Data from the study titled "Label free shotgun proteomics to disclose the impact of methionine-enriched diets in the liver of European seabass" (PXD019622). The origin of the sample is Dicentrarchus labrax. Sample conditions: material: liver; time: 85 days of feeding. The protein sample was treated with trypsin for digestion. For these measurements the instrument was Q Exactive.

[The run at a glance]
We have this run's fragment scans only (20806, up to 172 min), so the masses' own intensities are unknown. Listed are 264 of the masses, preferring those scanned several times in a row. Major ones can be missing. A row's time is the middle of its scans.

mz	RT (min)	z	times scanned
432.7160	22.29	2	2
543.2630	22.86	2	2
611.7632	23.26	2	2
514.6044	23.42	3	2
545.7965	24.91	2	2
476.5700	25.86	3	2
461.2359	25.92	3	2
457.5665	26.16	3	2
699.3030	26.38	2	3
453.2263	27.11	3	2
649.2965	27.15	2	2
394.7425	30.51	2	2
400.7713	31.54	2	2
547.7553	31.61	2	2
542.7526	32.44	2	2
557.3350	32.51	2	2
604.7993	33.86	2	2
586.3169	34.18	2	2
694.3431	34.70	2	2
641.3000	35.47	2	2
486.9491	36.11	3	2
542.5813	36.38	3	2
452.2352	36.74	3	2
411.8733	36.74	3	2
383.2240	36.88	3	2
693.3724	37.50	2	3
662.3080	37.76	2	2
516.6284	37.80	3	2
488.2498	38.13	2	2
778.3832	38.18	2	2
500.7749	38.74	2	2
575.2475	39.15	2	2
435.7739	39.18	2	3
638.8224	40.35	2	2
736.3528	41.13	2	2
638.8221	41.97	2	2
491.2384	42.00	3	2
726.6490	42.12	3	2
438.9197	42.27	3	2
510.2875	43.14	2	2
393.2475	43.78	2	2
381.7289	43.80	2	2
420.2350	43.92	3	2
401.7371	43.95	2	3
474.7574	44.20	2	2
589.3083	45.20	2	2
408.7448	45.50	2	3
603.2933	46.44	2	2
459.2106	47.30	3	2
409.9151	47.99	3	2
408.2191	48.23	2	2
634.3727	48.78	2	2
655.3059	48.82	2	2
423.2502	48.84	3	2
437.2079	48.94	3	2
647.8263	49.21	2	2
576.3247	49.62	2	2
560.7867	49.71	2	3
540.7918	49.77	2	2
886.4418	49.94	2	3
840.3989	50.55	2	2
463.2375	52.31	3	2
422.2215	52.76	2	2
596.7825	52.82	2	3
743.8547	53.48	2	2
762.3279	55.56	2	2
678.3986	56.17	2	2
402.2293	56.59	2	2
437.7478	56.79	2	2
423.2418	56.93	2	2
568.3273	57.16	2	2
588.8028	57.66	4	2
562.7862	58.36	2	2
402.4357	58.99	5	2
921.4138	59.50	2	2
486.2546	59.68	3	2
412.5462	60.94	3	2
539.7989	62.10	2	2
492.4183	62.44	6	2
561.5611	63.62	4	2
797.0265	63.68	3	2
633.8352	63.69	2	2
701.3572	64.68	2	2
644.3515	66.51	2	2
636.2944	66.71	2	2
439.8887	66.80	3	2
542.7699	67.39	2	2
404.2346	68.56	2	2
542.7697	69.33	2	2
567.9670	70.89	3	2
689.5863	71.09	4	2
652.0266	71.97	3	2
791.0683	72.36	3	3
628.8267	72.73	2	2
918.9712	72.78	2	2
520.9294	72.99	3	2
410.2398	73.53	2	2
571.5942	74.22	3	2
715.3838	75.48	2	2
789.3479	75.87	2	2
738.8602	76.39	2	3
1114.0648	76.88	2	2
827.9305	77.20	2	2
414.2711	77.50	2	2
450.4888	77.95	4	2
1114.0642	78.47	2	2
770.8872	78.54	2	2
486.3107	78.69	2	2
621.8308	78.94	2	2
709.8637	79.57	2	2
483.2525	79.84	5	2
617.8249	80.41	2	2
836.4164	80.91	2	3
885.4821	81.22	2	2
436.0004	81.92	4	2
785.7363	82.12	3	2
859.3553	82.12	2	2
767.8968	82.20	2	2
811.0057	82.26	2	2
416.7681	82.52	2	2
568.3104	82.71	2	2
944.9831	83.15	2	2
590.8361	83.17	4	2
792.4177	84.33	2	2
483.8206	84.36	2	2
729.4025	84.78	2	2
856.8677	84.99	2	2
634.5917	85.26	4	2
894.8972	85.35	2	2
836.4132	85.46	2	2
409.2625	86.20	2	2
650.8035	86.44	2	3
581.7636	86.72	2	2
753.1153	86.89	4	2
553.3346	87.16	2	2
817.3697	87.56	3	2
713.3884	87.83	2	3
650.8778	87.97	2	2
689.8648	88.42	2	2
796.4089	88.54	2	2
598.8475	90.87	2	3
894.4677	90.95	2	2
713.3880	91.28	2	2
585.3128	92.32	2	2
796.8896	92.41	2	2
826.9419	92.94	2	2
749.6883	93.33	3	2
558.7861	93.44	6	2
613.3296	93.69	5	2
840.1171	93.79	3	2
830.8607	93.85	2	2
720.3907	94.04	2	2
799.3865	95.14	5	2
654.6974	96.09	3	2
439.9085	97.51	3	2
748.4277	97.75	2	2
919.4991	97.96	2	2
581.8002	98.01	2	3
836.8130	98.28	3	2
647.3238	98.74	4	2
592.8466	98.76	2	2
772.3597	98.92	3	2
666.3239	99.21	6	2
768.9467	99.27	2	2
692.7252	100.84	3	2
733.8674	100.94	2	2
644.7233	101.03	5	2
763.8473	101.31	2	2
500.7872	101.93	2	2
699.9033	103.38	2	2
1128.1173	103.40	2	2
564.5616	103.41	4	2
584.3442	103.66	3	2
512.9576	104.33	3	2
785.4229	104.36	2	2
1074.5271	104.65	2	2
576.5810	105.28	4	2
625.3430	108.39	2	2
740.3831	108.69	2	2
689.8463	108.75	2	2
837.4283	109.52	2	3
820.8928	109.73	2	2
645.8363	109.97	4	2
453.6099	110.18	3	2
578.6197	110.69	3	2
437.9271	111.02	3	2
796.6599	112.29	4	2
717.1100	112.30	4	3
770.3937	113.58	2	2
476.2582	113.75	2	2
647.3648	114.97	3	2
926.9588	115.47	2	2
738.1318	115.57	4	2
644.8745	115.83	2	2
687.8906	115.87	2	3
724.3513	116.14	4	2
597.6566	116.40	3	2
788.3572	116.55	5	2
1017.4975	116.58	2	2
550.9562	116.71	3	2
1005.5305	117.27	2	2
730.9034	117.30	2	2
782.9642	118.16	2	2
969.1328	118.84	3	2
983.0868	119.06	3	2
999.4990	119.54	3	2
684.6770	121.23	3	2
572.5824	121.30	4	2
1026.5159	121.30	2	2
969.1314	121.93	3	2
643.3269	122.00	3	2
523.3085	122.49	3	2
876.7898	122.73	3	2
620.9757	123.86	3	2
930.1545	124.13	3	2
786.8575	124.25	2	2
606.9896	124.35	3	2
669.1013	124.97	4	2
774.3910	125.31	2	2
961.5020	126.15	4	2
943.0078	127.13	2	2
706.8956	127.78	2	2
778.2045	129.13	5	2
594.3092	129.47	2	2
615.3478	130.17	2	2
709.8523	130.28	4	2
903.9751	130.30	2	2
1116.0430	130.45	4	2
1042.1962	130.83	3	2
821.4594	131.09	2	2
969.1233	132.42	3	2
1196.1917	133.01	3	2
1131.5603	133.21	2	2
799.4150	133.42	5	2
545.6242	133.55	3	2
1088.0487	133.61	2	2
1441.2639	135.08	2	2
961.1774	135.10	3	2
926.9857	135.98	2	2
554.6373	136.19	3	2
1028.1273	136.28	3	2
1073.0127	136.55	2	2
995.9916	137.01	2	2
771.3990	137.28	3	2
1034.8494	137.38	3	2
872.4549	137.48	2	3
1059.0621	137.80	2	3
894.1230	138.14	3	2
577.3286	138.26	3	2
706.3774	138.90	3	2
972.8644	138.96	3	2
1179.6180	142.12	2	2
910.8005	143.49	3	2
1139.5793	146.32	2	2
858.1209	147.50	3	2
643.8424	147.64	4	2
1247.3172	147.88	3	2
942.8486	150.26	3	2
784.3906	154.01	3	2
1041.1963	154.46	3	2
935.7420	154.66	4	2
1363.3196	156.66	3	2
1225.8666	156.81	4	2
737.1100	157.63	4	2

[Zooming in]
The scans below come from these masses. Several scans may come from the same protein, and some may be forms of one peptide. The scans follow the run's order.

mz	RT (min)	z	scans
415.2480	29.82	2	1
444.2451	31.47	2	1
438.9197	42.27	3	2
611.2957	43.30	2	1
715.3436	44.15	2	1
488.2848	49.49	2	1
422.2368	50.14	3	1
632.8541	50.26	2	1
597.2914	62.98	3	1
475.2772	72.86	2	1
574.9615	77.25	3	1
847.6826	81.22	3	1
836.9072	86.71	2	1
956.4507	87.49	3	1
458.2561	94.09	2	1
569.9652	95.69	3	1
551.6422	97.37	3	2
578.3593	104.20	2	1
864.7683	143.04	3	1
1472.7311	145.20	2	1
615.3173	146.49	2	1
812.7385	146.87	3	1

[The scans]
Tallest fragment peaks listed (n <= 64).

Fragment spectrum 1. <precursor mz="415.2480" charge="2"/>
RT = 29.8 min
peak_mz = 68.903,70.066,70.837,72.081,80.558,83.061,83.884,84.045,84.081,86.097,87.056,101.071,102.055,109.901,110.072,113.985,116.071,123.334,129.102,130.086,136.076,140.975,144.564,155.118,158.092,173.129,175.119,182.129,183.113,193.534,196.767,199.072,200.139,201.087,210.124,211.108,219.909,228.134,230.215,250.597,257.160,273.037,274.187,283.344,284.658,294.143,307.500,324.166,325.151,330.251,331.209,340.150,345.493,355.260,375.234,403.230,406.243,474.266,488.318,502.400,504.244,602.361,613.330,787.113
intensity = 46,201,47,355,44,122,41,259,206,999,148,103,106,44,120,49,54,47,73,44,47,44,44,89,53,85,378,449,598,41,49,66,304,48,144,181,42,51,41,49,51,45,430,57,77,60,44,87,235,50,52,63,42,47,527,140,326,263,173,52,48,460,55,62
Sequence: QVNITVR
Estimated probability: 0.99
Lower-ranked matches: none close
Protein: Very-long-chain (3R)-3-hydroxyacyl-CoA dehydratase (hacd3, A0A8P4KB44)
Peaks accounted for:
* 72.081 = imm. V
* 84.045 = imm. Q-NH3
* 86.097 = imm. L/I
* 87.056 = imm. N
* 101.071 = a(1)+
* 158.092 = y(1)-NH3+
* 175.119 = y(1)+
* 200.139 = a(2)+
* 210.124 = b(2)-H2O+
* 211.108 = b(2)-NH3+
* 228.134 = b(2)+
* 257.160 = y(2)-NH3+
* 274.187 = y(2)+
* 324.166 = b(3)-H2O+
* 325.151 = b(3)-NH3+
* 375.234 = y(3)+
* 406.243 = parent-H2O++
* 488.318 = y(4)+
* 602.361 = y(5)+

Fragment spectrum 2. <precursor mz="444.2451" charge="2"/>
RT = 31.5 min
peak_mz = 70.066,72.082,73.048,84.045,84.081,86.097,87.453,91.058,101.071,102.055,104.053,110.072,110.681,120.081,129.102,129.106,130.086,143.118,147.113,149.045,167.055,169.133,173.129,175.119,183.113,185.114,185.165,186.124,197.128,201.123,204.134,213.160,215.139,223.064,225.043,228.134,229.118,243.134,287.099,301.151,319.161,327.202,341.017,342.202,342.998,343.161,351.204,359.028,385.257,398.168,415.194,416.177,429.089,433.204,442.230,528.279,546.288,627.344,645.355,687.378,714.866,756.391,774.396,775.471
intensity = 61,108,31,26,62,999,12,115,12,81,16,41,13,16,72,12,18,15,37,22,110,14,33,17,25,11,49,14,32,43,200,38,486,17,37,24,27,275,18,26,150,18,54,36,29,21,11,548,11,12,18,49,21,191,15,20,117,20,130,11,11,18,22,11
Sequence: LEVINN[Deamidated]GK
Estimated probability: 0.99
Lower-ranked matches: none close
Protein: Aldehyde dehydrogenase 9 family, member A1a, tandem duplicate 2 (LOC127350611, A0A8P4JYZ5)
Peaks accounted for:
* 72.082 = imm. V
* 84.045 = imm. E-H2O
* 84.081 = imm. K-NH3
* 86.097 = imm. L/I
* 102.055 = imm. E
* 129.102 = y(1)-H2O+
* 130.086 = y(1)-NH3+
* 147.113 = y(1)+
* 185.165 = int VI-CO
* 186.124 = y(2)-H2O+
* 201.123 = int EV-CO
* 204.134 = y(2)+
* 213.160 = int VI
* 215.139 = a(2)+
* 228.134 = int IN
* 229.118 = int EV
* 243.134 = b(2)+
* 287.099 = int NN[Deamidated]G
* 301.151 = y(3)-H2O+
* 319.161 = y(3)+
* 327.202 = int VIN
* 342.202 = b(3)+
* 343.161 = int INN[Deamidated]
* 415.194 = y(4)-H2O+
* 416.177 = y(4)-NH3+
* 433.204 = y(4)+
* 442.230 = int VINN[Deamidated]
* 546.288 = y(5)+
* 645.355 = y(6)+
* 756.391 = y(7)-H2O+
* 774.396 = y(7)+

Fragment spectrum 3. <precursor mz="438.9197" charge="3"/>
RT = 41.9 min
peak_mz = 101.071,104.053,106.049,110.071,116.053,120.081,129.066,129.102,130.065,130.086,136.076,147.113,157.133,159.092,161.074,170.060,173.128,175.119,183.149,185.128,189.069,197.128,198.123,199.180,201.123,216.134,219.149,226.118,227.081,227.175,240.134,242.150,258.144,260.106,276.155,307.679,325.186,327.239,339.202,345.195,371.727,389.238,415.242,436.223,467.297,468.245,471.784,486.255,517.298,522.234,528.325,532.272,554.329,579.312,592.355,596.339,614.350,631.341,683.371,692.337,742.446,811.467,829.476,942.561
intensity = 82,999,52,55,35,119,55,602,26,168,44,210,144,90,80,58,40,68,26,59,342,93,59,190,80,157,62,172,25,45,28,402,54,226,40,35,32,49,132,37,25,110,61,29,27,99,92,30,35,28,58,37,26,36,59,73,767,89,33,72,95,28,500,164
Sequence: MGALISKPQLEK
Estimated probability: 0.99
Lower-ranked matches: none close
Protein: Aldehyde dehydrogenase 9 family, member A1a, tandem duplicate 2 (LOC127350611, A0A8P4JYZ5)
Peaks accounted for:
* 101.071 = imm. Q
* 104.053 = imm. M
* 129.066 = int GA
* 129.102 = y(1)-H2O+
* 130.086 = y(1)-NH3+
* 147.113 = y(1)+
* 157.133 = int AL-CO
* 161.074 = a(2)+
* 173.128 = int IS-CO
* 185.128 = int AL
* 189.069 = b(2)+
* 198.123 = int PQ-CO
* 199.180 = int LI-CO
* 201.123 = int IS
* 216.134 = int SK
* 226.118 = int PQ
* 227.175 = int LI
* 242.150 = int QL
* 258.144 = y(2)-H2O+
* 260.106 = b(3)+
* 276.155 = y(2)+
* 307.679 = y(5)++
* 339.202 = int PQL
* 371.727 = y(6)++
* 389.238 = y(3)+
* 415.242 = y(7)++
* 467.297 = int KPQL
* 468.245 = int PQLE
* 471.784 = y(8)++
* 517.298 = y(4)+
* 528.325 = y(9)++
* 592.355 = y(11)++
* 596.339 = y(5)-H2O+
* 614.350 = y(5)+
* 742.446 = y(6)+
* 811.467 = y(7)-H2O+
* 829.476 = y(7)+
* 942.561 = y(8)+

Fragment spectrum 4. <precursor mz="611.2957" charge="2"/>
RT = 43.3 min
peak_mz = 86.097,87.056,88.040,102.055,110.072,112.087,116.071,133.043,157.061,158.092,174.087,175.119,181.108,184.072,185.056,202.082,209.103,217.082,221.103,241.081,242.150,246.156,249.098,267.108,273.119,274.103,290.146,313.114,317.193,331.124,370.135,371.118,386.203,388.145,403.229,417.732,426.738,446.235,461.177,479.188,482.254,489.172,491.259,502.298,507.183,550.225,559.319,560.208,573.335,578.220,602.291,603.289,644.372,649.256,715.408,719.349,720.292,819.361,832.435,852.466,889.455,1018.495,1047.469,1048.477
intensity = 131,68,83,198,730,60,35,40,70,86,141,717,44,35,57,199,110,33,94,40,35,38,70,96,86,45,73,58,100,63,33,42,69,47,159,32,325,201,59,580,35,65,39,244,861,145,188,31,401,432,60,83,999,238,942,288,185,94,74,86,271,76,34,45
Sequence: KM[Oxidation]EDEAVLDR
Estimated probability: 0.98
Lower-ranked matches: none close
Protein: Anion exchange protein (slc4a4a, A0A8C4NZ75)
Peaks accounted for:
* 86.097 = imm. L/I
* 88.040 = imm. D
* 102.055 = imm. E
* 112.087 = imm. R-NH3
* 158.092 = y(1)-NH3+
* 175.119 = y(1)+
* 273.119 = y(2)-NH3+
* 290.146 = y(2)+
* 386.203 = y(3)-NH3+
* 403.229 = y(3)+
* 502.298 = y(4)+
* 573.335 = y(5)+
* 602.291 = parent-H2O++
* 720.292 = b(6)+
* 819.361 = b(7)+
* 1047.469 = b(9)+
* 1048.477 = b(9)+ 13C

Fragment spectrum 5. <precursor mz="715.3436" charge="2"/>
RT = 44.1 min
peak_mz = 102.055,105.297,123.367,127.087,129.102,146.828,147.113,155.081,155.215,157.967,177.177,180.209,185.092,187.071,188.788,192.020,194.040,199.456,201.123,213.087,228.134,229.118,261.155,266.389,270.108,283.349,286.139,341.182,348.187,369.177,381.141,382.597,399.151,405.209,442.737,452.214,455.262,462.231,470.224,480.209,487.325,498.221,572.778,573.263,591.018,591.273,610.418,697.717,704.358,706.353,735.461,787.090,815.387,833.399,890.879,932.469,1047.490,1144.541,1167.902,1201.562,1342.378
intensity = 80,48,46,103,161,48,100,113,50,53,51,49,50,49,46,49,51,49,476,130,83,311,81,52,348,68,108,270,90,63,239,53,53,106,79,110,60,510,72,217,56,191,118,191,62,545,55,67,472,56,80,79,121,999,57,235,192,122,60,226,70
Sequence: VEGPDVEIEGGSGGK
Estimated probability: 0.99
Lower-ranked matches: none close
Protein: Neuroblast differentiation-associated protein AHNAK (A0A8P4GMX4)
Peaks accounted for:
* 102.055 = imm. E
* 127.087 = int GP-CO
* 129.102 = y(1)-H2O+
* 147.113 = y(1)+
* 155.081 = int GP
* 185.092 = int PD-CO
* 187.071 = int EG
* 201.123 = a(2)+
* 213.087 = int PD
* 229.118 = b(2)+
* 261.155 = y(3)+
* 270.108 = int GPD
* 286.139 = b(3)+
* 348.187 = y(4)+
* 369.177 = int GPDV
* 399.151 = int EGPD
* 405.209 = y(5)+
* 462.231 = y(6)+
* 470.224 = a(5)+
* 480.209 = b(5)-H2O+
* 498.221 = b(5)+
* 572.778 = y(12)++
* 573.263 = y(7)-H2O+
* 591.273 = y(7)+
* 704.358 = y(8)+
* 815.387 = y(9)-H2O+
* 833.399 = y(9)+
* 932.469 = y(10)+
* 1047.490 = y(11)+
* 1144.541 = y(12)+
* 1201.562 = y(13)+

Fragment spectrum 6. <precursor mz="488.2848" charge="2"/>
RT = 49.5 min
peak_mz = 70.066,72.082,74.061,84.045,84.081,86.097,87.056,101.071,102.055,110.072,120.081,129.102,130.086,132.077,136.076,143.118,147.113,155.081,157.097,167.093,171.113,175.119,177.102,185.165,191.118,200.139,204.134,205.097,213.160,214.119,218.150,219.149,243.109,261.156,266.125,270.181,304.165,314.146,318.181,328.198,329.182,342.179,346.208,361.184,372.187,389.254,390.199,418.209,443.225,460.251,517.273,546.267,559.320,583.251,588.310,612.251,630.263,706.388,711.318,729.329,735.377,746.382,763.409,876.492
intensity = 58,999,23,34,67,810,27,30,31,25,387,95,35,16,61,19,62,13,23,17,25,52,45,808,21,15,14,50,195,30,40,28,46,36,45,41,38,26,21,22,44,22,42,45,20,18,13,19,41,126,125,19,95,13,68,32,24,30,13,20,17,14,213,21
Sequence: VLGFVNQAK
Estimated probability: 0.99
Lower-ranked matches: none close
Protein: Aldehyde dehydrogenase 9 family, member A1a, tandem duplicate 2 (LOC127350611, A0A8P4JYZ5)
Peaks accounted for:
* 72.082 = imm. V
* 84.045 = imm. Q-NH3
* 84.081 = imm. K-NH3
* 86.097 = imm. L/I
* 87.056 = imm. N
* 101.071 = imm. Q
* 120.081 = imm. F
* 129.102 = y(1)-H2O+
* 130.086 = y(1)-NH3+
* 143.118 = int LG-CO
* 147.113 = y(1)+
* 171.113 = int LG
* 177.102 = int GF-CO
* 185.165 = a(2)+
* 200.139 = y(2)-H2O+
* 205.097 = int GF
* 213.160 = b(2)+
* 214.119 = int VN
* 218.150 = y(2)+
* 243.109 = int NQ
* 270.181 = b(3)+
* 304.165 = int GFV
* 314.146 = int NQA
* 318.181 = int LGF
* 328.198 = y(3)-H2O+
* 329.182 = y(3)-NH3+
* 342.179 = int VNQ
* 346.208 = y(3)+
* 418.209 = int GFVN
* 443.225 = y(4)-NH3+
* 460.251 = y(4)+
* 559.320 = y(5)+
* 706.388 = y(6)+
* 746.382 = y(7)-NH3+
* 763.409 = y(7)+
* 876.492 = y(8)+

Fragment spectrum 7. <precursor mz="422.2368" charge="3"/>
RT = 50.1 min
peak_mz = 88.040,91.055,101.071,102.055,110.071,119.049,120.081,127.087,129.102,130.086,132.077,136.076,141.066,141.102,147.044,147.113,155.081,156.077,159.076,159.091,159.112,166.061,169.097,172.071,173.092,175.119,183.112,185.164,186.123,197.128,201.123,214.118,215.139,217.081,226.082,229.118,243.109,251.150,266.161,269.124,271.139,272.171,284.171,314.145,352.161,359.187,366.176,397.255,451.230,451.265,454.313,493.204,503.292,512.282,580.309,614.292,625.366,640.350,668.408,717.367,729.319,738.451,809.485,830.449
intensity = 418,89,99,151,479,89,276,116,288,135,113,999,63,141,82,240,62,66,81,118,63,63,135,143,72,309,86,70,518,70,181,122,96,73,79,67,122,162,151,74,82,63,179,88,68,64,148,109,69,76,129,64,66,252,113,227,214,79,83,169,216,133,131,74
Sequence: NVNQALLDLHK
Estimated probability: 0.99
Lower-ranked matches: none close
Protein: Ferritin (LOC127355820, A0A8C4NT77)
Peaks accounted for:
* 88.040 = imm. D
* 101.071 = imm. Q
* 110.071 = imm. H
* 129.102 = y(1)-H2O+
* 130.086 = y(1)-NH3+
* 147.113 = y(1)+
* 186.123 = a(2)+
* 214.118 = b(2)+
* 266.161 = y(2)-H2O+
* 284.171 = y(2)+
* 314.145 = int NQA
* 366.176 = int DLH
* 397.255 = y(3)+
* 512.282 = y(4)+
* 625.366 = y(5)+
* 738.451 = y(6)+
* 809.485 = y(7)+

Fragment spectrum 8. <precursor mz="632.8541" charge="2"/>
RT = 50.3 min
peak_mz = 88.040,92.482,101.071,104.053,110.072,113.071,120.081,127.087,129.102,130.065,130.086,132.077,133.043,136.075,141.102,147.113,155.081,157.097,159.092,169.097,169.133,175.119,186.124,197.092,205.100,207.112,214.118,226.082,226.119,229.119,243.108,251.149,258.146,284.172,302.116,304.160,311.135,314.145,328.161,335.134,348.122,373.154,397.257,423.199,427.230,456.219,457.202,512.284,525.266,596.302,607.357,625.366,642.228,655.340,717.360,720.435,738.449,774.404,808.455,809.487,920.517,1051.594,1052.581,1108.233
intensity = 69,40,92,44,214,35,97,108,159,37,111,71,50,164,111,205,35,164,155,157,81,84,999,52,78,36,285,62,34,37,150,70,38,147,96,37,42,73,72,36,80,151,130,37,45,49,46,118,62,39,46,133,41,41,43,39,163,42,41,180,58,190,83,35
Same neutral mass as scan 7, at another charge and at about the same time. Recurring here: that scan's b(2)+, y(1)+, y(2)+, y(3)+, y(4)+, y(5)+, y(6)+ and y(7)+.
Sequence: NVNQALLDLHK
Estimated probability: 0.99
Lower-ranked matches: none close
Protein: Ferritin (LOC127355820, A0A8C4NT77)
Peaks accounted for:
* 88.040 = imm. D
* 101.071 = imm. Q
* 110.072 = imm. H
* 129.102 = y(1)-H2O+
* 130.086 = y(1)-NH3+
* 147.113 = y(1)+
* 186.124 = a(2)+
* 197.092 = b(2)-NH3+
* 214.118 = b(2)+
* 229.119 = int LD
* 243.108 = int NQ
* 251.149 = int LH
* 284.172 = y(2)+
* 311.135 = b(3)-NH3+
* 314.145 = int NQA
* 328.161 = b(3)+
* 397.257 = y(3)+
* 427.230 = int NQAL
* 456.219 = b(4)+
* 512.284 = y(4)+
* 607.357 = y(5)-H2O+
* 625.366 = y(5)+
* 720.435 = y(6)-H2O+
* 738.449 = y(6)+
* 809.487 = y(7)+
* 920.517 = y(8)-NH3+
* 1051.594 = y(9)+

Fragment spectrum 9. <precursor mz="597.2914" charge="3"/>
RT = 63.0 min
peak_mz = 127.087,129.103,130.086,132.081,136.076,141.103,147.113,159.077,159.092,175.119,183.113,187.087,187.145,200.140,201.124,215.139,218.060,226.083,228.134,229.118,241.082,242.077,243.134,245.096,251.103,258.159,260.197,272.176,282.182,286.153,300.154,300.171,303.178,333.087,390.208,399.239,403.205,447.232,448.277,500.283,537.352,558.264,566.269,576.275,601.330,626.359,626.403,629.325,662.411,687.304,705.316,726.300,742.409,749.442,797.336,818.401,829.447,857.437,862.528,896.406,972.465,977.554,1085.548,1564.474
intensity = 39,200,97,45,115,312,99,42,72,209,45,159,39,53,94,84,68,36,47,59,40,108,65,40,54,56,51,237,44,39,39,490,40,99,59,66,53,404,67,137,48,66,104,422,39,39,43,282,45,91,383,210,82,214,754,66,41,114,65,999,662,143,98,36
Sequence: TRLEELDDLEEGSQR
Estimated probability: 0.99
Lower-ranked matches: none close
Protein: VPS35 endosomal protein-sorting factor-like (DLA_Ib00370, E6ZGL1)
Peaks accounted for:
* 175.119 = y(1)+
* 258.159 = b(2)+
* 286.153 = y(2)-NH3+
* 303.178 = y(2)+
* 390.208 = y(3)+
* 399.239 = int RLE
* 447.232 = y(4)+
* 500.283 = b(4)+
* 558.264 = y(5)-H2O+
* 576.275 = y(5)+
* 601.330 = a(5)+
* 629.325 = b(5)+
* 687.304 = y(6)-H2O+
* 705.316 = y(6)+
* 742.409 = b(6)+
* 818.401 = y(7)+
* 829.447 = a(7)+
* 857.437 = b(7)+
* 972.465 = b(8)+
* 1085.548 = b(9)+

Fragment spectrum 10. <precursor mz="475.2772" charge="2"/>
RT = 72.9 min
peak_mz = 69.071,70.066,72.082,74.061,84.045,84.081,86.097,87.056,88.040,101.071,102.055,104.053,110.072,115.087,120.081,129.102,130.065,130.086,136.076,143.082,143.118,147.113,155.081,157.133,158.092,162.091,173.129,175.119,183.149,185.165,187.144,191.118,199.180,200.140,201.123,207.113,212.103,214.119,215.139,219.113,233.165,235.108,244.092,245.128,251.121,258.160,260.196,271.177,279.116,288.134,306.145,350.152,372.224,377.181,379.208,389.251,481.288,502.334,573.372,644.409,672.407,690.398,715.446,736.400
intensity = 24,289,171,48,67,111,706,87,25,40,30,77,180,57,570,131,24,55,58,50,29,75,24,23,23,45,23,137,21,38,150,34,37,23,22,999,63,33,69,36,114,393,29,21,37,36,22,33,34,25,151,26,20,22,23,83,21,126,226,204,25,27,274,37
Sequence: SFAAAITLR
Estimated probability: 0.99
Lower-ranked matches: none close
Protein: C2H2-type domain-containing protein (si:ch211-198a12.6, A0A8P4G6D4)
Peaks accounted for:
* 74.061 = imm. T
* 86.097 = imm. L/I
* 115.087 = int AA-CO
* 120.081 = imm. F
* 143.082 = int AA
* 158.092 = y(1)-NH3+
* 175.119 = y(1)+
* 187.144 = int IT-CO
* 191.118 = int FA-CO
* 207.113 = a(2)+
* 214.119 = int AAA
* 215.139 = int IT
* 219.113 = int FA
* 235.108 = b(2)+
* 271.177 = y(2)-NH3+
* 288.134 = b(3)-H2O+
* 306.145 = b(3)+
* 372.224 = y(3)-NH3+
* 377.181 = b(4)+
* 389.251 = y(3)+
* 502.334 = y(4)+
* 573.372 = y(5)+
* 644.409 = y(6)+
* 715.446 = y(7)+

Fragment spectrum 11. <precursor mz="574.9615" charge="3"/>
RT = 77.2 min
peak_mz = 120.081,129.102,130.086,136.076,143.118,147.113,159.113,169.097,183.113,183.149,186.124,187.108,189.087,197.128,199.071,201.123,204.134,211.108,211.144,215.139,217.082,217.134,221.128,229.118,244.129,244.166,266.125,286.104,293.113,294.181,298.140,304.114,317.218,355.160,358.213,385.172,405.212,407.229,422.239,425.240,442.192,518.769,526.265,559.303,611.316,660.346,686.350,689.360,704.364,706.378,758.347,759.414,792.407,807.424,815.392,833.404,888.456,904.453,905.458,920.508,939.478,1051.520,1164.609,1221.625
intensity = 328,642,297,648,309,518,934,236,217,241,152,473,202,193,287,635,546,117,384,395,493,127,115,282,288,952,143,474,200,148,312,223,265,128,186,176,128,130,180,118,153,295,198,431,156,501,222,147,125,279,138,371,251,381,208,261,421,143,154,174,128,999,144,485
Sequence: VSESVGIYEVTHQFK
Estimated probability: 0.99
Lower-ranked matches: none close
Protein: CXXC motif containing zinc binding protein (A0A8P4KI11)
Peaks accounted for:
* 120.081 = imm. F
* 129.102 = y(1)-H2O+
* 130.086 = y(1)-NH3+
* 136.076 = imm. Y
* 147.113 = y(1)+
* 159.113 = a(2)+
* 169.097 = b(2)-H2O+
* 183.113 = int VT-H2O
* 187.108 = b(2)+
* 189.087 = int SE-CO
* 199.071 = int SE-H2O
* 201.123 = int VT
* 211.108 = int EV-H2O
* 217.082 = int SE
* 229.118 = int EV
* 244.129 = int SVG
* 266.125 = int HQ
* 286.104 = int SES-H2O
* 293.113 = int YE
* 294.181 = y(2)+
* 298.140 = b(3)-H2O+
* 304.114 = int SES
* 385.172 = b(4)-H2O+
* 405.212 = y(3)-NH3+
* 422.239 = y(3)+
* 526.265 = y(8)++
* 559.303 = y(4)+
* 611.316 = y(10)++
* 660.346 = y(5)+
* 704.364 = y(12)++
* 759.414 = y(6)+
* 888.456 = y(7)+
* 1051.520 = y(8)+
* 1164.609 = y(9)+
* 1221.625 = y(10)+

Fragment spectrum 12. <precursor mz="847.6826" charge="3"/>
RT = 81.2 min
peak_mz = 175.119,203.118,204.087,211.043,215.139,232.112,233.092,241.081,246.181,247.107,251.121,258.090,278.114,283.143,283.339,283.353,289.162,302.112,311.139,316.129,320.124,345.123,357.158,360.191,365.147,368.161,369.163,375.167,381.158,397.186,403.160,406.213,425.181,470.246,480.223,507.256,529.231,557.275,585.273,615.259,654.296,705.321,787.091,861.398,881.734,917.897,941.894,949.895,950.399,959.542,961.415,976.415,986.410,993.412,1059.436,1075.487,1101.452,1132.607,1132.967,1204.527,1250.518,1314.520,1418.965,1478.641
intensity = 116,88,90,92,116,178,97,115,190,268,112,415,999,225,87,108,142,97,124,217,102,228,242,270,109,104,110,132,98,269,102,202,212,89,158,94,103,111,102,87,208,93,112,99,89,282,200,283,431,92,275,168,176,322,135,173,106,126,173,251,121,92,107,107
Sequence: GGYFMSPC[Carbamidomethyl]VLDNC[Carbamidomethyl]RDDM[Oxidation]TC[Carbamidomethyl]VK
Estimated probability: 0.90
Lower-ranked matches: none close
Protein: Aldehyde dehydrogenase 9 family, member A1a, tandem duplicate 2 (LOC127350611, A0A8P4JYZ5)
Peaks accounted for:
* 246.181 = y(2)+
* 278.114 = b(3)+
* 345.123 = int SPC[Carbamidomethyl]
* 357.158 = int PC[Carbamidomethyl]V
* 368.161 = int GYF
* 397.186 = a(4)+
* 406.213 = y(3)+
* 425.181 = b(4)+
* 470.246 = int PC[Carbamidomethyl]VL
* 507.256 = y(4)+
* 585.273 = int PC[Carbamidomethyl]VLD
* 654.296 = y(5)+
* 705.321 = y(6)-CH4SO+
* 917.897 = y(15)-CH4SO++
* 949.895 = y(15)++
* 950.399 = y(15)++ 13C
* 961.415 = y(16)-CH4SO++
* 993.412 = y(16)++
* 1250.518 = y(10)-CH4SO+
* 1314.520 = y(10)+
* 1478.641 = y(12)-CH4SO+

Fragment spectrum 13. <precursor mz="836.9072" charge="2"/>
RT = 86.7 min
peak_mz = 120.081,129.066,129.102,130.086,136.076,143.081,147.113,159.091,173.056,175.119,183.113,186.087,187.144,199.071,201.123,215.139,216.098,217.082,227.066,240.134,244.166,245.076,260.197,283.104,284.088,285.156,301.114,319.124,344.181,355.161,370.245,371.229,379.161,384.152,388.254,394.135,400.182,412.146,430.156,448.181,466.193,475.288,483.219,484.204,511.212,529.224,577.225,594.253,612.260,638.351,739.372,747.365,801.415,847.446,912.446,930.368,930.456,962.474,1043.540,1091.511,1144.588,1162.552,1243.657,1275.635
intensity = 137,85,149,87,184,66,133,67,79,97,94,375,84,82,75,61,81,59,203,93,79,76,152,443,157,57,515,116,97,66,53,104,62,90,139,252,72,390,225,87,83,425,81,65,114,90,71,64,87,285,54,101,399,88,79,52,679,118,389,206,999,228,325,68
Sequence: EN[Deamidated]GQVTIEYYSQLK
Estimated probability: 0.85
Lower-ranked matches: ENGQ[Deamidated]VTIEYYSQLK (prob. 0.10)
Protein: Aldehyde dehydrogenase 9 family, member A1a, tandem duplicate 2 (LOC127350611, A0A8P4JYZ5)
Peaks accounted for (top candidate):
* 129.102 = y(1)-H2O+
* 130.086 = y(1)-NH3+
* 136.076 = imm. Y
* 147.113 = y(1)+
* 173.056 = int N[Deamidated]G
* 183.113 = int VT-H2O
* 186.087 = int GQ
* 187.144 = int TI-CO
* 201.123 = int VT
* 215.139 = int TI
* 216.098 = int SQ
* 217.082 = a(2)+
* 227.066 = b(2)-H2O+
* 245.076 = b(2)+
* 260.197 = y(2)+
* 284.088 = b(3)-H2O+
* 285.156 = int GQV
* 301.114 = int N[Deamidated]GQ
* 344.181 = int TIE
* 370.245 = y(3)-H2O+
* 371.229 = y(3)-NH3+
* 379.161 = int YSQ
* 388.254 = y(3)+
* 400.182 = int N[Deamidated]GQV
* 412.146 = b(4)-H2O+
* 430.156 = b(4)+
* 475.288 = y(4)+
* 511.212 = b(5)-H2O+
* 529.224 = b(5)+
* 612.260 = b(6)-H2O+
* 638.351 = y(5)+
* 801.415 = y(6)+
* 912.446 = y(7)-H2O+
* 930.456 = y(7)+
* 1043.540 = y(8)+
* 1144.588 = y(9)+
* 1243.657 = y(10)+

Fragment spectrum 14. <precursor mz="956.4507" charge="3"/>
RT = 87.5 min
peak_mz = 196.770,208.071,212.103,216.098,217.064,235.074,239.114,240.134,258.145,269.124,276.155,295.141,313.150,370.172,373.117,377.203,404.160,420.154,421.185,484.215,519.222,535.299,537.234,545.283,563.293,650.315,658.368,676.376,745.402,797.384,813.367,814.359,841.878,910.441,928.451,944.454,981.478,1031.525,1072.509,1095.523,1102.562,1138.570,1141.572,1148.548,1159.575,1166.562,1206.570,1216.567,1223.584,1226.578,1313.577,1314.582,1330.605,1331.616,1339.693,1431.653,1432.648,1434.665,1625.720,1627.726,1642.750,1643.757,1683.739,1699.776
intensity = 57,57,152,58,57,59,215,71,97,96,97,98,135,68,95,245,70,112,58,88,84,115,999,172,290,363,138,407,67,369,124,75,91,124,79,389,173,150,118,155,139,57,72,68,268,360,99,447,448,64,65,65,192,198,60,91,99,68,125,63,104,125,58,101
Sequence: HTGPGILSM[Oxidation]ANAGPNTNGSQFFIC[Carbamidomethyl]TEK at M+2
Estimated probability: 0.99
Lower-ranked matches: none close
Protein: Peptidyl-prolyl cis-trans isomerase (ppiaa, A0A8P4GLS2)
Peaks accounted for:
* 212.103 = int PN
* 216.098 = int NT
* 217.064 = int SM[Oxidation]-H2O
* 235.074 = int SM[Oxidation]
* 239.114 = b(2)+
* 258.145 = y(2)-H2O+
* 269.124 = y(4)++
* 276.155 = y(2)+
* 295.141 = int PNT-H2O
* 313.150 = int PNT
* 370.172 = int GPNT
* 377.203 = y(3)+
* 404.160 = int M[Oxidation]ANA
* 420.154 = int SM[Oxidation]AN
* 484.215 = int PNTNG
* 519.222 = y(4)-H2O+
* 535.299 = a(6)+
* 537.234 = y(4)+
* 545.283 = b(6)-H2O+
* 563.293 = b(6)+
* 650.315 = y(5)+
* 658.368 = b(7)-H2O+
* 676.376 = b(7)+
* 745.402 = b(8)-H2O+
* 797.384 = y(6)+
* 813.367 = y(14)-NH3++
* 841.878 = y(15)-NH3++
* 910.441 = b(9)+
* 944.454 = y(7)+
* 981.478 = b(10)+
* 1031.525 = b(11)-CH4SO+
* 1072.509 = y(8)+
* 1095.523 = b(11)+
* 1102.562 = b(12)-CH4SO+
* 1138.570 = a(12)+
* 1148.548 = b(12)-H2O+
* 1166.562 = b(12)+
* 1216.567 = y(10)+
* 1223.584 = b(13)+
* 1313.577 = y(11)-NH3+
* 1314.582 = y(11)-NH3+ 13C
* 1330.605 = y(11)+
* 1331.616 = y(11)+ 13C
* 1431.653 = y(12)+
* 1432.648 = y(12)+ 13C
* 1434.665 = b(15)+
* 1625.720 = y(14)-NH3+
* 1642.750 = y(14)+
* 1643.757 = y(14)+ 13C
* 1699.776 = y(15)+

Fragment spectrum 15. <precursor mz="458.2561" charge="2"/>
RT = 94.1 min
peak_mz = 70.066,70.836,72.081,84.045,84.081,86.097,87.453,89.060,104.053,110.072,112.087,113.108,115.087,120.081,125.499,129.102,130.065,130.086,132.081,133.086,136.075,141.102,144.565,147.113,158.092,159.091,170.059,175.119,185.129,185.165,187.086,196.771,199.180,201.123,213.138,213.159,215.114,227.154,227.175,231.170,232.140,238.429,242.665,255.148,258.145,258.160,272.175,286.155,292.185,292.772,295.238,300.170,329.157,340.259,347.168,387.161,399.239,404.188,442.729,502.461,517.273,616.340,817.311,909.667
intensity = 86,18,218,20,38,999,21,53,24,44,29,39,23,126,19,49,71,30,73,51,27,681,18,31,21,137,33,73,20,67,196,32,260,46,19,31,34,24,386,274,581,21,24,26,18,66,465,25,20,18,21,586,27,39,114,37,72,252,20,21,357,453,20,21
Sequence: LWVLGN[Deamidated]GR
Estimated probability: 0.99
Lower-ranked matches: none close
Protein: Hydroxysteroid (17-beta) dehydrogenase 12b (hsd17b12b, A0A8C4IB38)
Peaks accounted for:
* 72.081 = imm. V
* 86.097 = imm. L/I
* 112.087 = imm. R-NH3
* 158.092 = y(1)-NH3+
* 159.091 = imm. W
* 175.119 = y(1)+
* 185.165 = int VL-CO
* 213.159 = int VL
* 215.114 = y(2)-NH3+
* 232.140 = y(2)+
* 258.160 = int WV-CO
* 272.175 = a(2)+
* 286.155 = int WV
* 300.170 = b(2)+
* 329.157 = y(3)-H2O+
* 347.168 = y(3)+
* 387.161 = y(4)-NH3+
* 399.239 = b(3)+
* 404.188 = y(4)+
* 517.273 = y(5)+
* 616.340 = y(6)+

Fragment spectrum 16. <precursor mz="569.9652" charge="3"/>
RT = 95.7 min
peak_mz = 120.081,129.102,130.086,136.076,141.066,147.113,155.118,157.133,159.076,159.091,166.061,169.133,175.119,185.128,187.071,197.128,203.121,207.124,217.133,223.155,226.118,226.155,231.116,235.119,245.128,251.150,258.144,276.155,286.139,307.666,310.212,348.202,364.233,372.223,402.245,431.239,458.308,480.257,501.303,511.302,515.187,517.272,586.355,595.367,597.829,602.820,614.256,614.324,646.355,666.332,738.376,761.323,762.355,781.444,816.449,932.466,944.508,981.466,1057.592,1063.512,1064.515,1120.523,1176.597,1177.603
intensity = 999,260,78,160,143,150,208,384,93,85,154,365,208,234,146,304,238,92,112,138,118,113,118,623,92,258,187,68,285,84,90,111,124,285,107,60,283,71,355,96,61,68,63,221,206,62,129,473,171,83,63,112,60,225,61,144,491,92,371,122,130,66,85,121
Sequence: LHIFPEDELPDNIR
Estimated probability: 0.90
Lower-ranked matches: none close
Protein: Large ribosomal subunit protein uL13m (mrpl13, A0A8C4EK11)
Peaks accounted for:
* 120.081 = imm. F
* 175.119 = y(1)+
* 223.155 = a(2)+
* 251.150 = b(2)+
* 307.666 = y(5)++
* 364.233 = b(3)+
* 402.245 = y(3)+
* 511.302 = b(4)+
* 517.272 = y(4)+
* 614.324 = y(5)+
* 981.466 = b(8)+

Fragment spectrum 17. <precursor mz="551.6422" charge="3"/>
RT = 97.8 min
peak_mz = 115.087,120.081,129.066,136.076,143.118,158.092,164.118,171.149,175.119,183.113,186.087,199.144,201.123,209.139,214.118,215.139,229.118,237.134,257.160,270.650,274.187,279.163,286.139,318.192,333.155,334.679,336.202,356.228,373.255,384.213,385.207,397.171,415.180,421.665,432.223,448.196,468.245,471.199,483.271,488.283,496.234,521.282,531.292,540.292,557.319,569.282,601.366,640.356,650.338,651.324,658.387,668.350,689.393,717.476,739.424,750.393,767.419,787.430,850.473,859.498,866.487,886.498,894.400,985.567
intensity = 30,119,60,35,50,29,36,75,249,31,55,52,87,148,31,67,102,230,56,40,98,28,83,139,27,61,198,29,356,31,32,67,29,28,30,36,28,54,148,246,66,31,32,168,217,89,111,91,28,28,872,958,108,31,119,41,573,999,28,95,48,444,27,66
Sequence: HVVFGQVVEGLDVVR
Estimated probability: 0.99
Lower-ranked matches: none close
Protein: Peptidyl-prolyl cis-trans isomerase (ppiaa, A0A8P4GLS2)
Peaks accounted for:
* 120.081 = imm. F
* 158.092 = y(1)-NH3+
* 171.149 = int VV-CO
* 175.119 = y(1)+
* 186.087 = int GQ
* 199.144 = int VV
* 201.123 = int VE-CO
* 209.139 = a(2)+
* 229.118 = int VE
* 237.134 = b(2)+
* 257.160 = y(2)-NH3+
* 270.650 = b(5)++
* 274.187 = y(2)+
* 286.139 = int VEG
* 318.192 = b(3)-H2O+
* 333.155 = int FGQ
* 334.679 = b(6)++
* 336.202 = b(3)+
* 356.228 = y(3)-NH3+
* 373.255 = y(3)+
* 384.213 = b(7)++
* 385.207 = int VVEG
* 415.180 = int EGLD
* 432.223 = int VFGQ
* 483.271 = b(4)+
* 488.283 = y(4)+
* 540.292 = b(5)+
* 557.319 = y(10)++
* 601.366 = y(5)+
* 640.356 = a(6)+
* 650.338 = b(6)-H2O+
* 651.324 = b(6)-NH3+
* 658.387 = y(6)+
* 668.350 = b(6)+
* 739.424 = a(7)+
* 750.393 = b(7)-NH3+
* 767.419 = b(7)+
* 787.430 = y(7)+
* 866.487 = b(8)+
* 886.498 = y(8)+
* 985.567 = y(9)+

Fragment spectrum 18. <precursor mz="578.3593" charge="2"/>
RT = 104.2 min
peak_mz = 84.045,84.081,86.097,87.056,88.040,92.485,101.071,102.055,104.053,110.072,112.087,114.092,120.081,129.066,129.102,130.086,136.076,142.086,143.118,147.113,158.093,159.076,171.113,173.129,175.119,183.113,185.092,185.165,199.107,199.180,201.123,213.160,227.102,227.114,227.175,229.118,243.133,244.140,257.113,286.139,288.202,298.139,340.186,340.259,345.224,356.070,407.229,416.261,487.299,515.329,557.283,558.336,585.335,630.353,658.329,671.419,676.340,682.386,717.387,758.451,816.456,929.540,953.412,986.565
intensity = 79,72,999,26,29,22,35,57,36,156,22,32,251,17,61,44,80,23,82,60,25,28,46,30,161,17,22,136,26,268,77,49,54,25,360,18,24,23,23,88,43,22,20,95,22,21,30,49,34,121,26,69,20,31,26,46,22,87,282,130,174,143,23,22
Sequence: LLLVSDVALGR
Estimated probability: 0.98
Lower-ranked matches: none close
Protein: Poly [ADP-ribose] polymerase (A0A8C4EJQ5)
Peaks accounted for:
* 86.097 = imm. L/I
* 88.040 = imm. D
* 112.087 = imm. R-NH3
* 143.118 = int VA-CO
* 158.093 = y(1)-NH3+
* 171.113 = int VA
* 175.119 = y(1)+
* 185.165 = int LV-CO
* 199.180 = a(2)+
* 213.160 = int LV
* 227.175 = b(2)+
* 286.139 = int DVA
* 340.259 = b(3)+
* 345.224 = y(3)+
* 416.261 = y(4)+
* 515.329 = y(5)+
* 630.353 = y(6)+
* 717.387 = y(7)+
* 816.456 = y(8)+
* 929.540 = y(9)+

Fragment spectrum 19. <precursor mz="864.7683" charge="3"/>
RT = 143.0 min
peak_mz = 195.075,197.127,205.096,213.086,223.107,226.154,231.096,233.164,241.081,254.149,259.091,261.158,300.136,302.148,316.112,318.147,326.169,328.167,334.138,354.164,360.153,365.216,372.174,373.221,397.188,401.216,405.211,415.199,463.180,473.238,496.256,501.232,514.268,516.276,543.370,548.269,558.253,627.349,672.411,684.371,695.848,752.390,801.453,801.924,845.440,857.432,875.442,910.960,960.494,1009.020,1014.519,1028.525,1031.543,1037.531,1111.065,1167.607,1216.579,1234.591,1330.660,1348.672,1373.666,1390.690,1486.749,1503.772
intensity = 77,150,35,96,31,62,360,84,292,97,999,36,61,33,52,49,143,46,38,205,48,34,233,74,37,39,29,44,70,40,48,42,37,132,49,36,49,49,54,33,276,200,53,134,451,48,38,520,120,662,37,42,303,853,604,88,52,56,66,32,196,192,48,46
Sequence: EEIFGPVMSVLPFDTEEEVIRR
Estimated probability: 0.99
Lower-ranked matches: none close
Protein: Aldehyde dehydrogenase 9 family, member A1a, tandem duplicate 2 (LOC127350611, A0A8P4JYZ5)
Peaks accounted for:
* 197.127 = int PV
* 205.096 = int FG
* 231.096 = a(2)+
* 233.164 = int IF-CO
* 241.081 = b(2)-H2O+
* 254.149 = int GPV
* 259.091 = b(2)+
* 261.158 = int IF
* 300.136 = int VMS-H2O
* 302.148 = int FGP
* 318.147 = int VMS
* 328.167 = int PVM
* 354.164 = b(3)-H2O+
* 360.153 = int PFD
* 372.174 = b(3)+
* 401.216 = int FGPV
* 415.199 = int PVMS
* 473.238 = int LPFD
* 501.232 = b(4)-H2O+
* 514.268 = int PVMSV
* 516.276 = y(8)++
* 543.370 = y(4)+
* 558.253 = b(5)-H2O+
* 627.349 = int PVMSVL
* 672.411 = y(5)+
* 695.848 = y(11)++
* 752.390 = y(12)++
* 801.453 = y(6)+
* 801.924 = y(13)++
* 845.440 = y(14)++
* 910.960 = y(15)++
* 960.494 = y(16)++
* 1009.020 = y(17)++
* 1014.519 = y(8)-NH3+
* 1028.525 = y(18)-H2O++
* 1031.543 = y(8)+
* 1037.531 = y(18)++
* 1111.065 = y(19)++
* 1167.607 = y(20)++
* 1373.666 = y(11)-NH3+
* 1390.690 = y(11)+
* 1486.749 = y(12)-NH3+
* 1503.772 = y(12)+

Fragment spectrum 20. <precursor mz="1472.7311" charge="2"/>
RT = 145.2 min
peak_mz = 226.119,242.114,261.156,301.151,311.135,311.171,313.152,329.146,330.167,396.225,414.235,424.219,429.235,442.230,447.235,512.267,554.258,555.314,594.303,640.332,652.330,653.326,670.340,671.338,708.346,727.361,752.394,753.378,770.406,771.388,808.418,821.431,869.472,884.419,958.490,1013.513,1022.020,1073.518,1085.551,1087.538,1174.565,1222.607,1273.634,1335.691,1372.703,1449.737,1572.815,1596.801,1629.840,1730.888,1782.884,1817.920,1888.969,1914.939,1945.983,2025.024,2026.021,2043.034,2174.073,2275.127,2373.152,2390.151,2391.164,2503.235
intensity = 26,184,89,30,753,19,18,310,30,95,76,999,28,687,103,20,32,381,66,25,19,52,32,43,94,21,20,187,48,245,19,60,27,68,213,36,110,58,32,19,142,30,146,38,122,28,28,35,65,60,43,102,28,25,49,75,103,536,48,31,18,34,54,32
Sequence: [Acetyl]-AQSILDTMPGASTGTVVVTDHLNFWGGK
Estimated probability: 0.99
Lower-ranked matches: none close
Protein: Aldehyde dehydrogenase 9 family, member A1a, tandem duplicate 2 (LOC127350611, A0A8P4JYZ5)
Peaks accounted for:
* 226.119 = int PGA
* 242.114 = b(2)+
* 261.156 = y(3)+
* 301.151 = a(3)+
* 311.135 = b(3)-H2O+
* 313.152 = int PGAS
* 329.146 = b(3)+
* 330.167 = int LDT
* 414.235 = a(4)+
* 424.219 = b(4)-H2O+
* 429.235 = int SILD
* 442.230 = b(4)+
* 447.235 = y(4)+
* 555.314 = b(5)+
* 594.303 = y(5)+
* 652.330 = b(6)-H2O+
* 670.340 = b(6)+
* 708.346 = y(6)+
* 753.378 = b(7)-H2O+
* 771.388 = b(7)+
* 821.431 = y(7)+
* 884.419 = b(8)-H2O+
* 958.490 = y(8)+
* 1013.513 = y(20)-NH3++
* 1022.020 = y(20)++
* 1073.518 = y(9)+
* 1087.538 = y(21)++
* 1174.565 = y(10)+
* 1273.634 = y(11)+
* 1372.703 = y(12)+
* 1572.815 = y(14)+
* 1629.840 = y(15)+
* 1730.888 = y(16)+
* 1817.920 = y(17)+
* 1888.969 = y(18)+
* 1945.983 = y(19)+
* 2025.024 = y(20)-H2O+
* 2026.021 = y(20)-NH3+
* 2043.034 = y(20)+
* 2174.073 = y(21)+
* 2275.127 = y(22)+
* 2390.151 = y(23)+
* 2391.164 = y(23)+ 13C
* 2503.235 = y(24)+

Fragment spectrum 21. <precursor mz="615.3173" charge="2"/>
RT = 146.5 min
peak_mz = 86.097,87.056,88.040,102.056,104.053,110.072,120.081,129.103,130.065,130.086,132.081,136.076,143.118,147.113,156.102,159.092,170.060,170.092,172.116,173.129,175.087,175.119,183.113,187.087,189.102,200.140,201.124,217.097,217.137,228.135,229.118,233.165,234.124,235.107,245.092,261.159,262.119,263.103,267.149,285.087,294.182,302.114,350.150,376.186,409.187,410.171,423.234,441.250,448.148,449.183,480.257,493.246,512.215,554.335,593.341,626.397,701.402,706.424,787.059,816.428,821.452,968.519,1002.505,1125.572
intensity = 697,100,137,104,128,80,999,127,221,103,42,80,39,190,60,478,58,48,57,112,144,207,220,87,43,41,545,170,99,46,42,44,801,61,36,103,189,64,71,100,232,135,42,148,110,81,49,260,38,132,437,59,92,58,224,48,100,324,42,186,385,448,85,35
Sequence: NFFDLLGTFR
Estimated probability: 0.99
Lower-ranked matches: none close
Protein: VPS35 endosomal protein-sorting factor-like (DLA_Ib00370, E6ZGL1)
Peaks accounted for:
* 86.097 = imm. L/I
* 87.056 = a(1)+
* 88.040 = imm. D
* 120.081 = imm. F
* 175.119 = y(1)+
* 201.124 = int DL-CO
* 229.118 = int DL
* 234.124 = a(2)+
* 235.107 = int FD-CO
* 245.092 = b(2)-NH3+
* 262.119 = b(2)+
* 263.103 = int FD
* 376.186 = int FDL
* 409.187 = b(3)+
* 410.171 = int FFD
* 423.234 = y(3)+
* 480.257 = y(4)+
* 593.341 = y(5)+
* 706.424 = y(6)+
* 821.452 = y(7)+
* 968.519 = y(8)+

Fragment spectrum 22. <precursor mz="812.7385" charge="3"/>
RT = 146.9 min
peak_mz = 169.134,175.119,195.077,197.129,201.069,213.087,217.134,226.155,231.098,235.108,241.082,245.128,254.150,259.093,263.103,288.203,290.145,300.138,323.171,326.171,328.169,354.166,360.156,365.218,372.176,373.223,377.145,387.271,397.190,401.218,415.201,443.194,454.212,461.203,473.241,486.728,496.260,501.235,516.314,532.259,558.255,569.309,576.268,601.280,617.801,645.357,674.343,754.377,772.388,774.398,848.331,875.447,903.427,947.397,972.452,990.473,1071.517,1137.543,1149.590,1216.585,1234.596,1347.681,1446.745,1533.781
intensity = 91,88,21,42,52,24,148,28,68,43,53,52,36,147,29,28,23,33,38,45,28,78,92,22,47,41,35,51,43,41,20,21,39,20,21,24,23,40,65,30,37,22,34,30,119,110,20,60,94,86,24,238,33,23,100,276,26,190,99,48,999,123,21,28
Compared with scan 19, this peptide measures about 156.09 Da lighter. Shared peaks include that scan's b(2)+ and b(3)+. Shifted by that mass: that scan's y(4)+ to 387.271 (y(3)+ here), y(5)+ to 516.314 (y(4)+ here), y(6)+ to 645.357 (y(5)+ here), y(8)+ to 875.447 (y(7)+ here), y(11)+ to 1234.596 (y(10)+ here).
Sequence: EEIFGPVMSVLPFDTEEEVIR
Estimated probability: 0.99
Lower-ranked matches: none close
Protein: Aldehyde dehydrogenase 9 family, member A1a, tandem duplicate 2 (LOC127350611, A0A8P4JYZ5)
Peaks accounted for:
* 169.134 = int PV-CO
* 175.119 = y(1)+
* 197.129 = int PV
* 217.134 = int PF-CO
* 231.098 = a(2)+
* 235.108 = int FD-CO
* 241.082 = b(2)-H2O+
* 245.128 = int PF
* 254.150 = int GPV
* 259.093 = b(2)+
* 263.103 = int FD
* 288.203 = y(2)+
* 328.169 = int PVM
* 354.166 = b(3)-H2O+
* 360.156 = int PFD
* 372.176 = b(3)+
* 387.271 = y(3)+
* 401.218 = int FGPV
* 415.201 = int PVMS
* 461.203 = int PFDT
* 473.241 = int LPFD
* 501.235 = b(4)-H2O+
* 516.314 = y(4)+
* 558.255 = b(5)-H2O+
* 576.268 = b(5)+
* 617.801 = y(10)++
* 645.357 = y(5)+
* 674.343 = y(11)++
* 754.377 = b(7)-H2O+
* 772.388 = b(7)+
* 774.398 = y(6)+
* 875.447 = y(7)+
* 903.427 = b(8)+
* 972.452 = b(9)-H2O+
* 1071.517 = b(10)-H2O+
* 1137.543 = y(9)+
* 1216.585 = y(10)-H2O+
* 1234.596 = y(10)+
* 1347.681 = y(11)+
* 1446.745 = b(13)+
* 1533.781 = y(13)+

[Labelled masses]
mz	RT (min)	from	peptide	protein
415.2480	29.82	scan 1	QVNITVR	hacd3
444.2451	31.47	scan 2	LEVINN[Deamidated]GK	Aldehyde dehydrogenase 9 family, member A1a, tandem duplicate 2 (A0A8P4JYZ5)
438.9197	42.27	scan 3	MGALISKPQLEK	Aldehyde dehydrogenase 9 family, member A1a, tandem duplicate 2 (A0A8P4JYZ5)
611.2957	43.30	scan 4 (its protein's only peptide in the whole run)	KM[Oxidation]EDEAVLDR	slc4a4a (rests on one peptide)
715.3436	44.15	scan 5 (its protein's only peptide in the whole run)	VEGPDVEIEGGSGGK	Neuroblast differentiation-associated protein AHNAK (A0A8P4GMX4) (rests on one peptide)
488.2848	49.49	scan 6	VLGFVNQAK	Aldehyde dehydrogenase 9 family, member A1a, tandem duplicate 2 (A0A8P4JYZ5)
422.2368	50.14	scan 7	NVNQALLDLHK	Ferritin (A0A8C4NT77)
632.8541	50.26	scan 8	NVNQALLDLHK	Ferritin (A0A8C4NT77)
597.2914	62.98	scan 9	TRLEELDDLEEGSQR	VPS35 endosomal protein-sorting factor-like (E6ZGL1)
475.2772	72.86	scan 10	SFAAAITLR	si:ch211-198a12.6
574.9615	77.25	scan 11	VSESVGIYEVTHQFK	CXXC motif containing zinc binding protein (A0A8P4KI11)
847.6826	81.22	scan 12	GGYFMSPC[Carbamidomethyl]VLDNC[Carbamidomethyl]RDDM[Oxidation]TC[Carbamidomethyl]VK	Aldehyde dehydrogenase 9 family, member A1a, tandem duplicate 2 (A0A8P4JYZ5)
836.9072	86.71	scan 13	EN[Deamidated]GQVTIEYYSQLK (site uncertain)	Aldehyde dehydrogenase 9 family, member A1a, tandem duplicate 2 (A0A8P4JYZ5)
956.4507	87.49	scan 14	HTGPGILSM[Oxidation]ANAGPNTNGSQFFIC[Carbamidomethyl]TEK at M+2	ppiaa
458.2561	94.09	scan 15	LWVLGN[Deamidated]GR	hsd17b12b
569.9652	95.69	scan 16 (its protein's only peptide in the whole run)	LHIFPEDELPDNIR	mrpl13 (rests on one peptide)
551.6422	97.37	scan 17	HVVFGQVVEGLDVVR	ppiaa
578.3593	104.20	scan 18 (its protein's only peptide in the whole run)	LLLVSDVALGR	Poly [ADP-ribose] polymerase (A0A8C4EJQ5) (rests on one peptide)
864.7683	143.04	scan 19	EEIFGPVMSVLPFDTEEEVIRR	Aldehyde dehydrogenase 9 family, member A1a, tandem duplicate 2 (A0A8P4JYZ5)
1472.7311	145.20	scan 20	[Acetyl]-AQSILDTMPGASTGTVVVTDHLNFWGGK	Aldehyde dehydrogenase 9 family, member A1a, tandem duplicate 2 (A0A8P4JYZ5)
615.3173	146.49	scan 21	NFFDLLGTFR	VPS35 endosomal protein-sorting factor-like (E6ZGL1)
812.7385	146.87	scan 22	EEIFGPVMSVLPFDTEEEVIR	Aldehyde dehydrogenase 9 family, member A1a, tandem duplicate 2 (A0A8P4JYZ5)

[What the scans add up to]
- Scans 2, 3, 6, 12, 13, 19, 20 and 22: 8 peptides of Aldehyde dehydrogenase 9 family, member A1a, tandem duplicate 2 (LOC127350611, A0A8P4JYZ5). These scans cover residues 43-70, 146-153, 379-399, 421-463 and 520-533 of its 546 residues.
- Scans 9 and 21: 2 peptides of VPS35 endosomal protein-sorting factor-like (DLA_Ib00370, E6ZGL1). These scans cover residues 127-141 and 323-332 of its 929 residues.
- Scans 14 and 17: 2 peptides of Peptidyl-prolyl cis-trans isomerase (ppiaa, A0A8P4GLS2). These scans cover residues 92-118 and 126-140 of its 165 residues.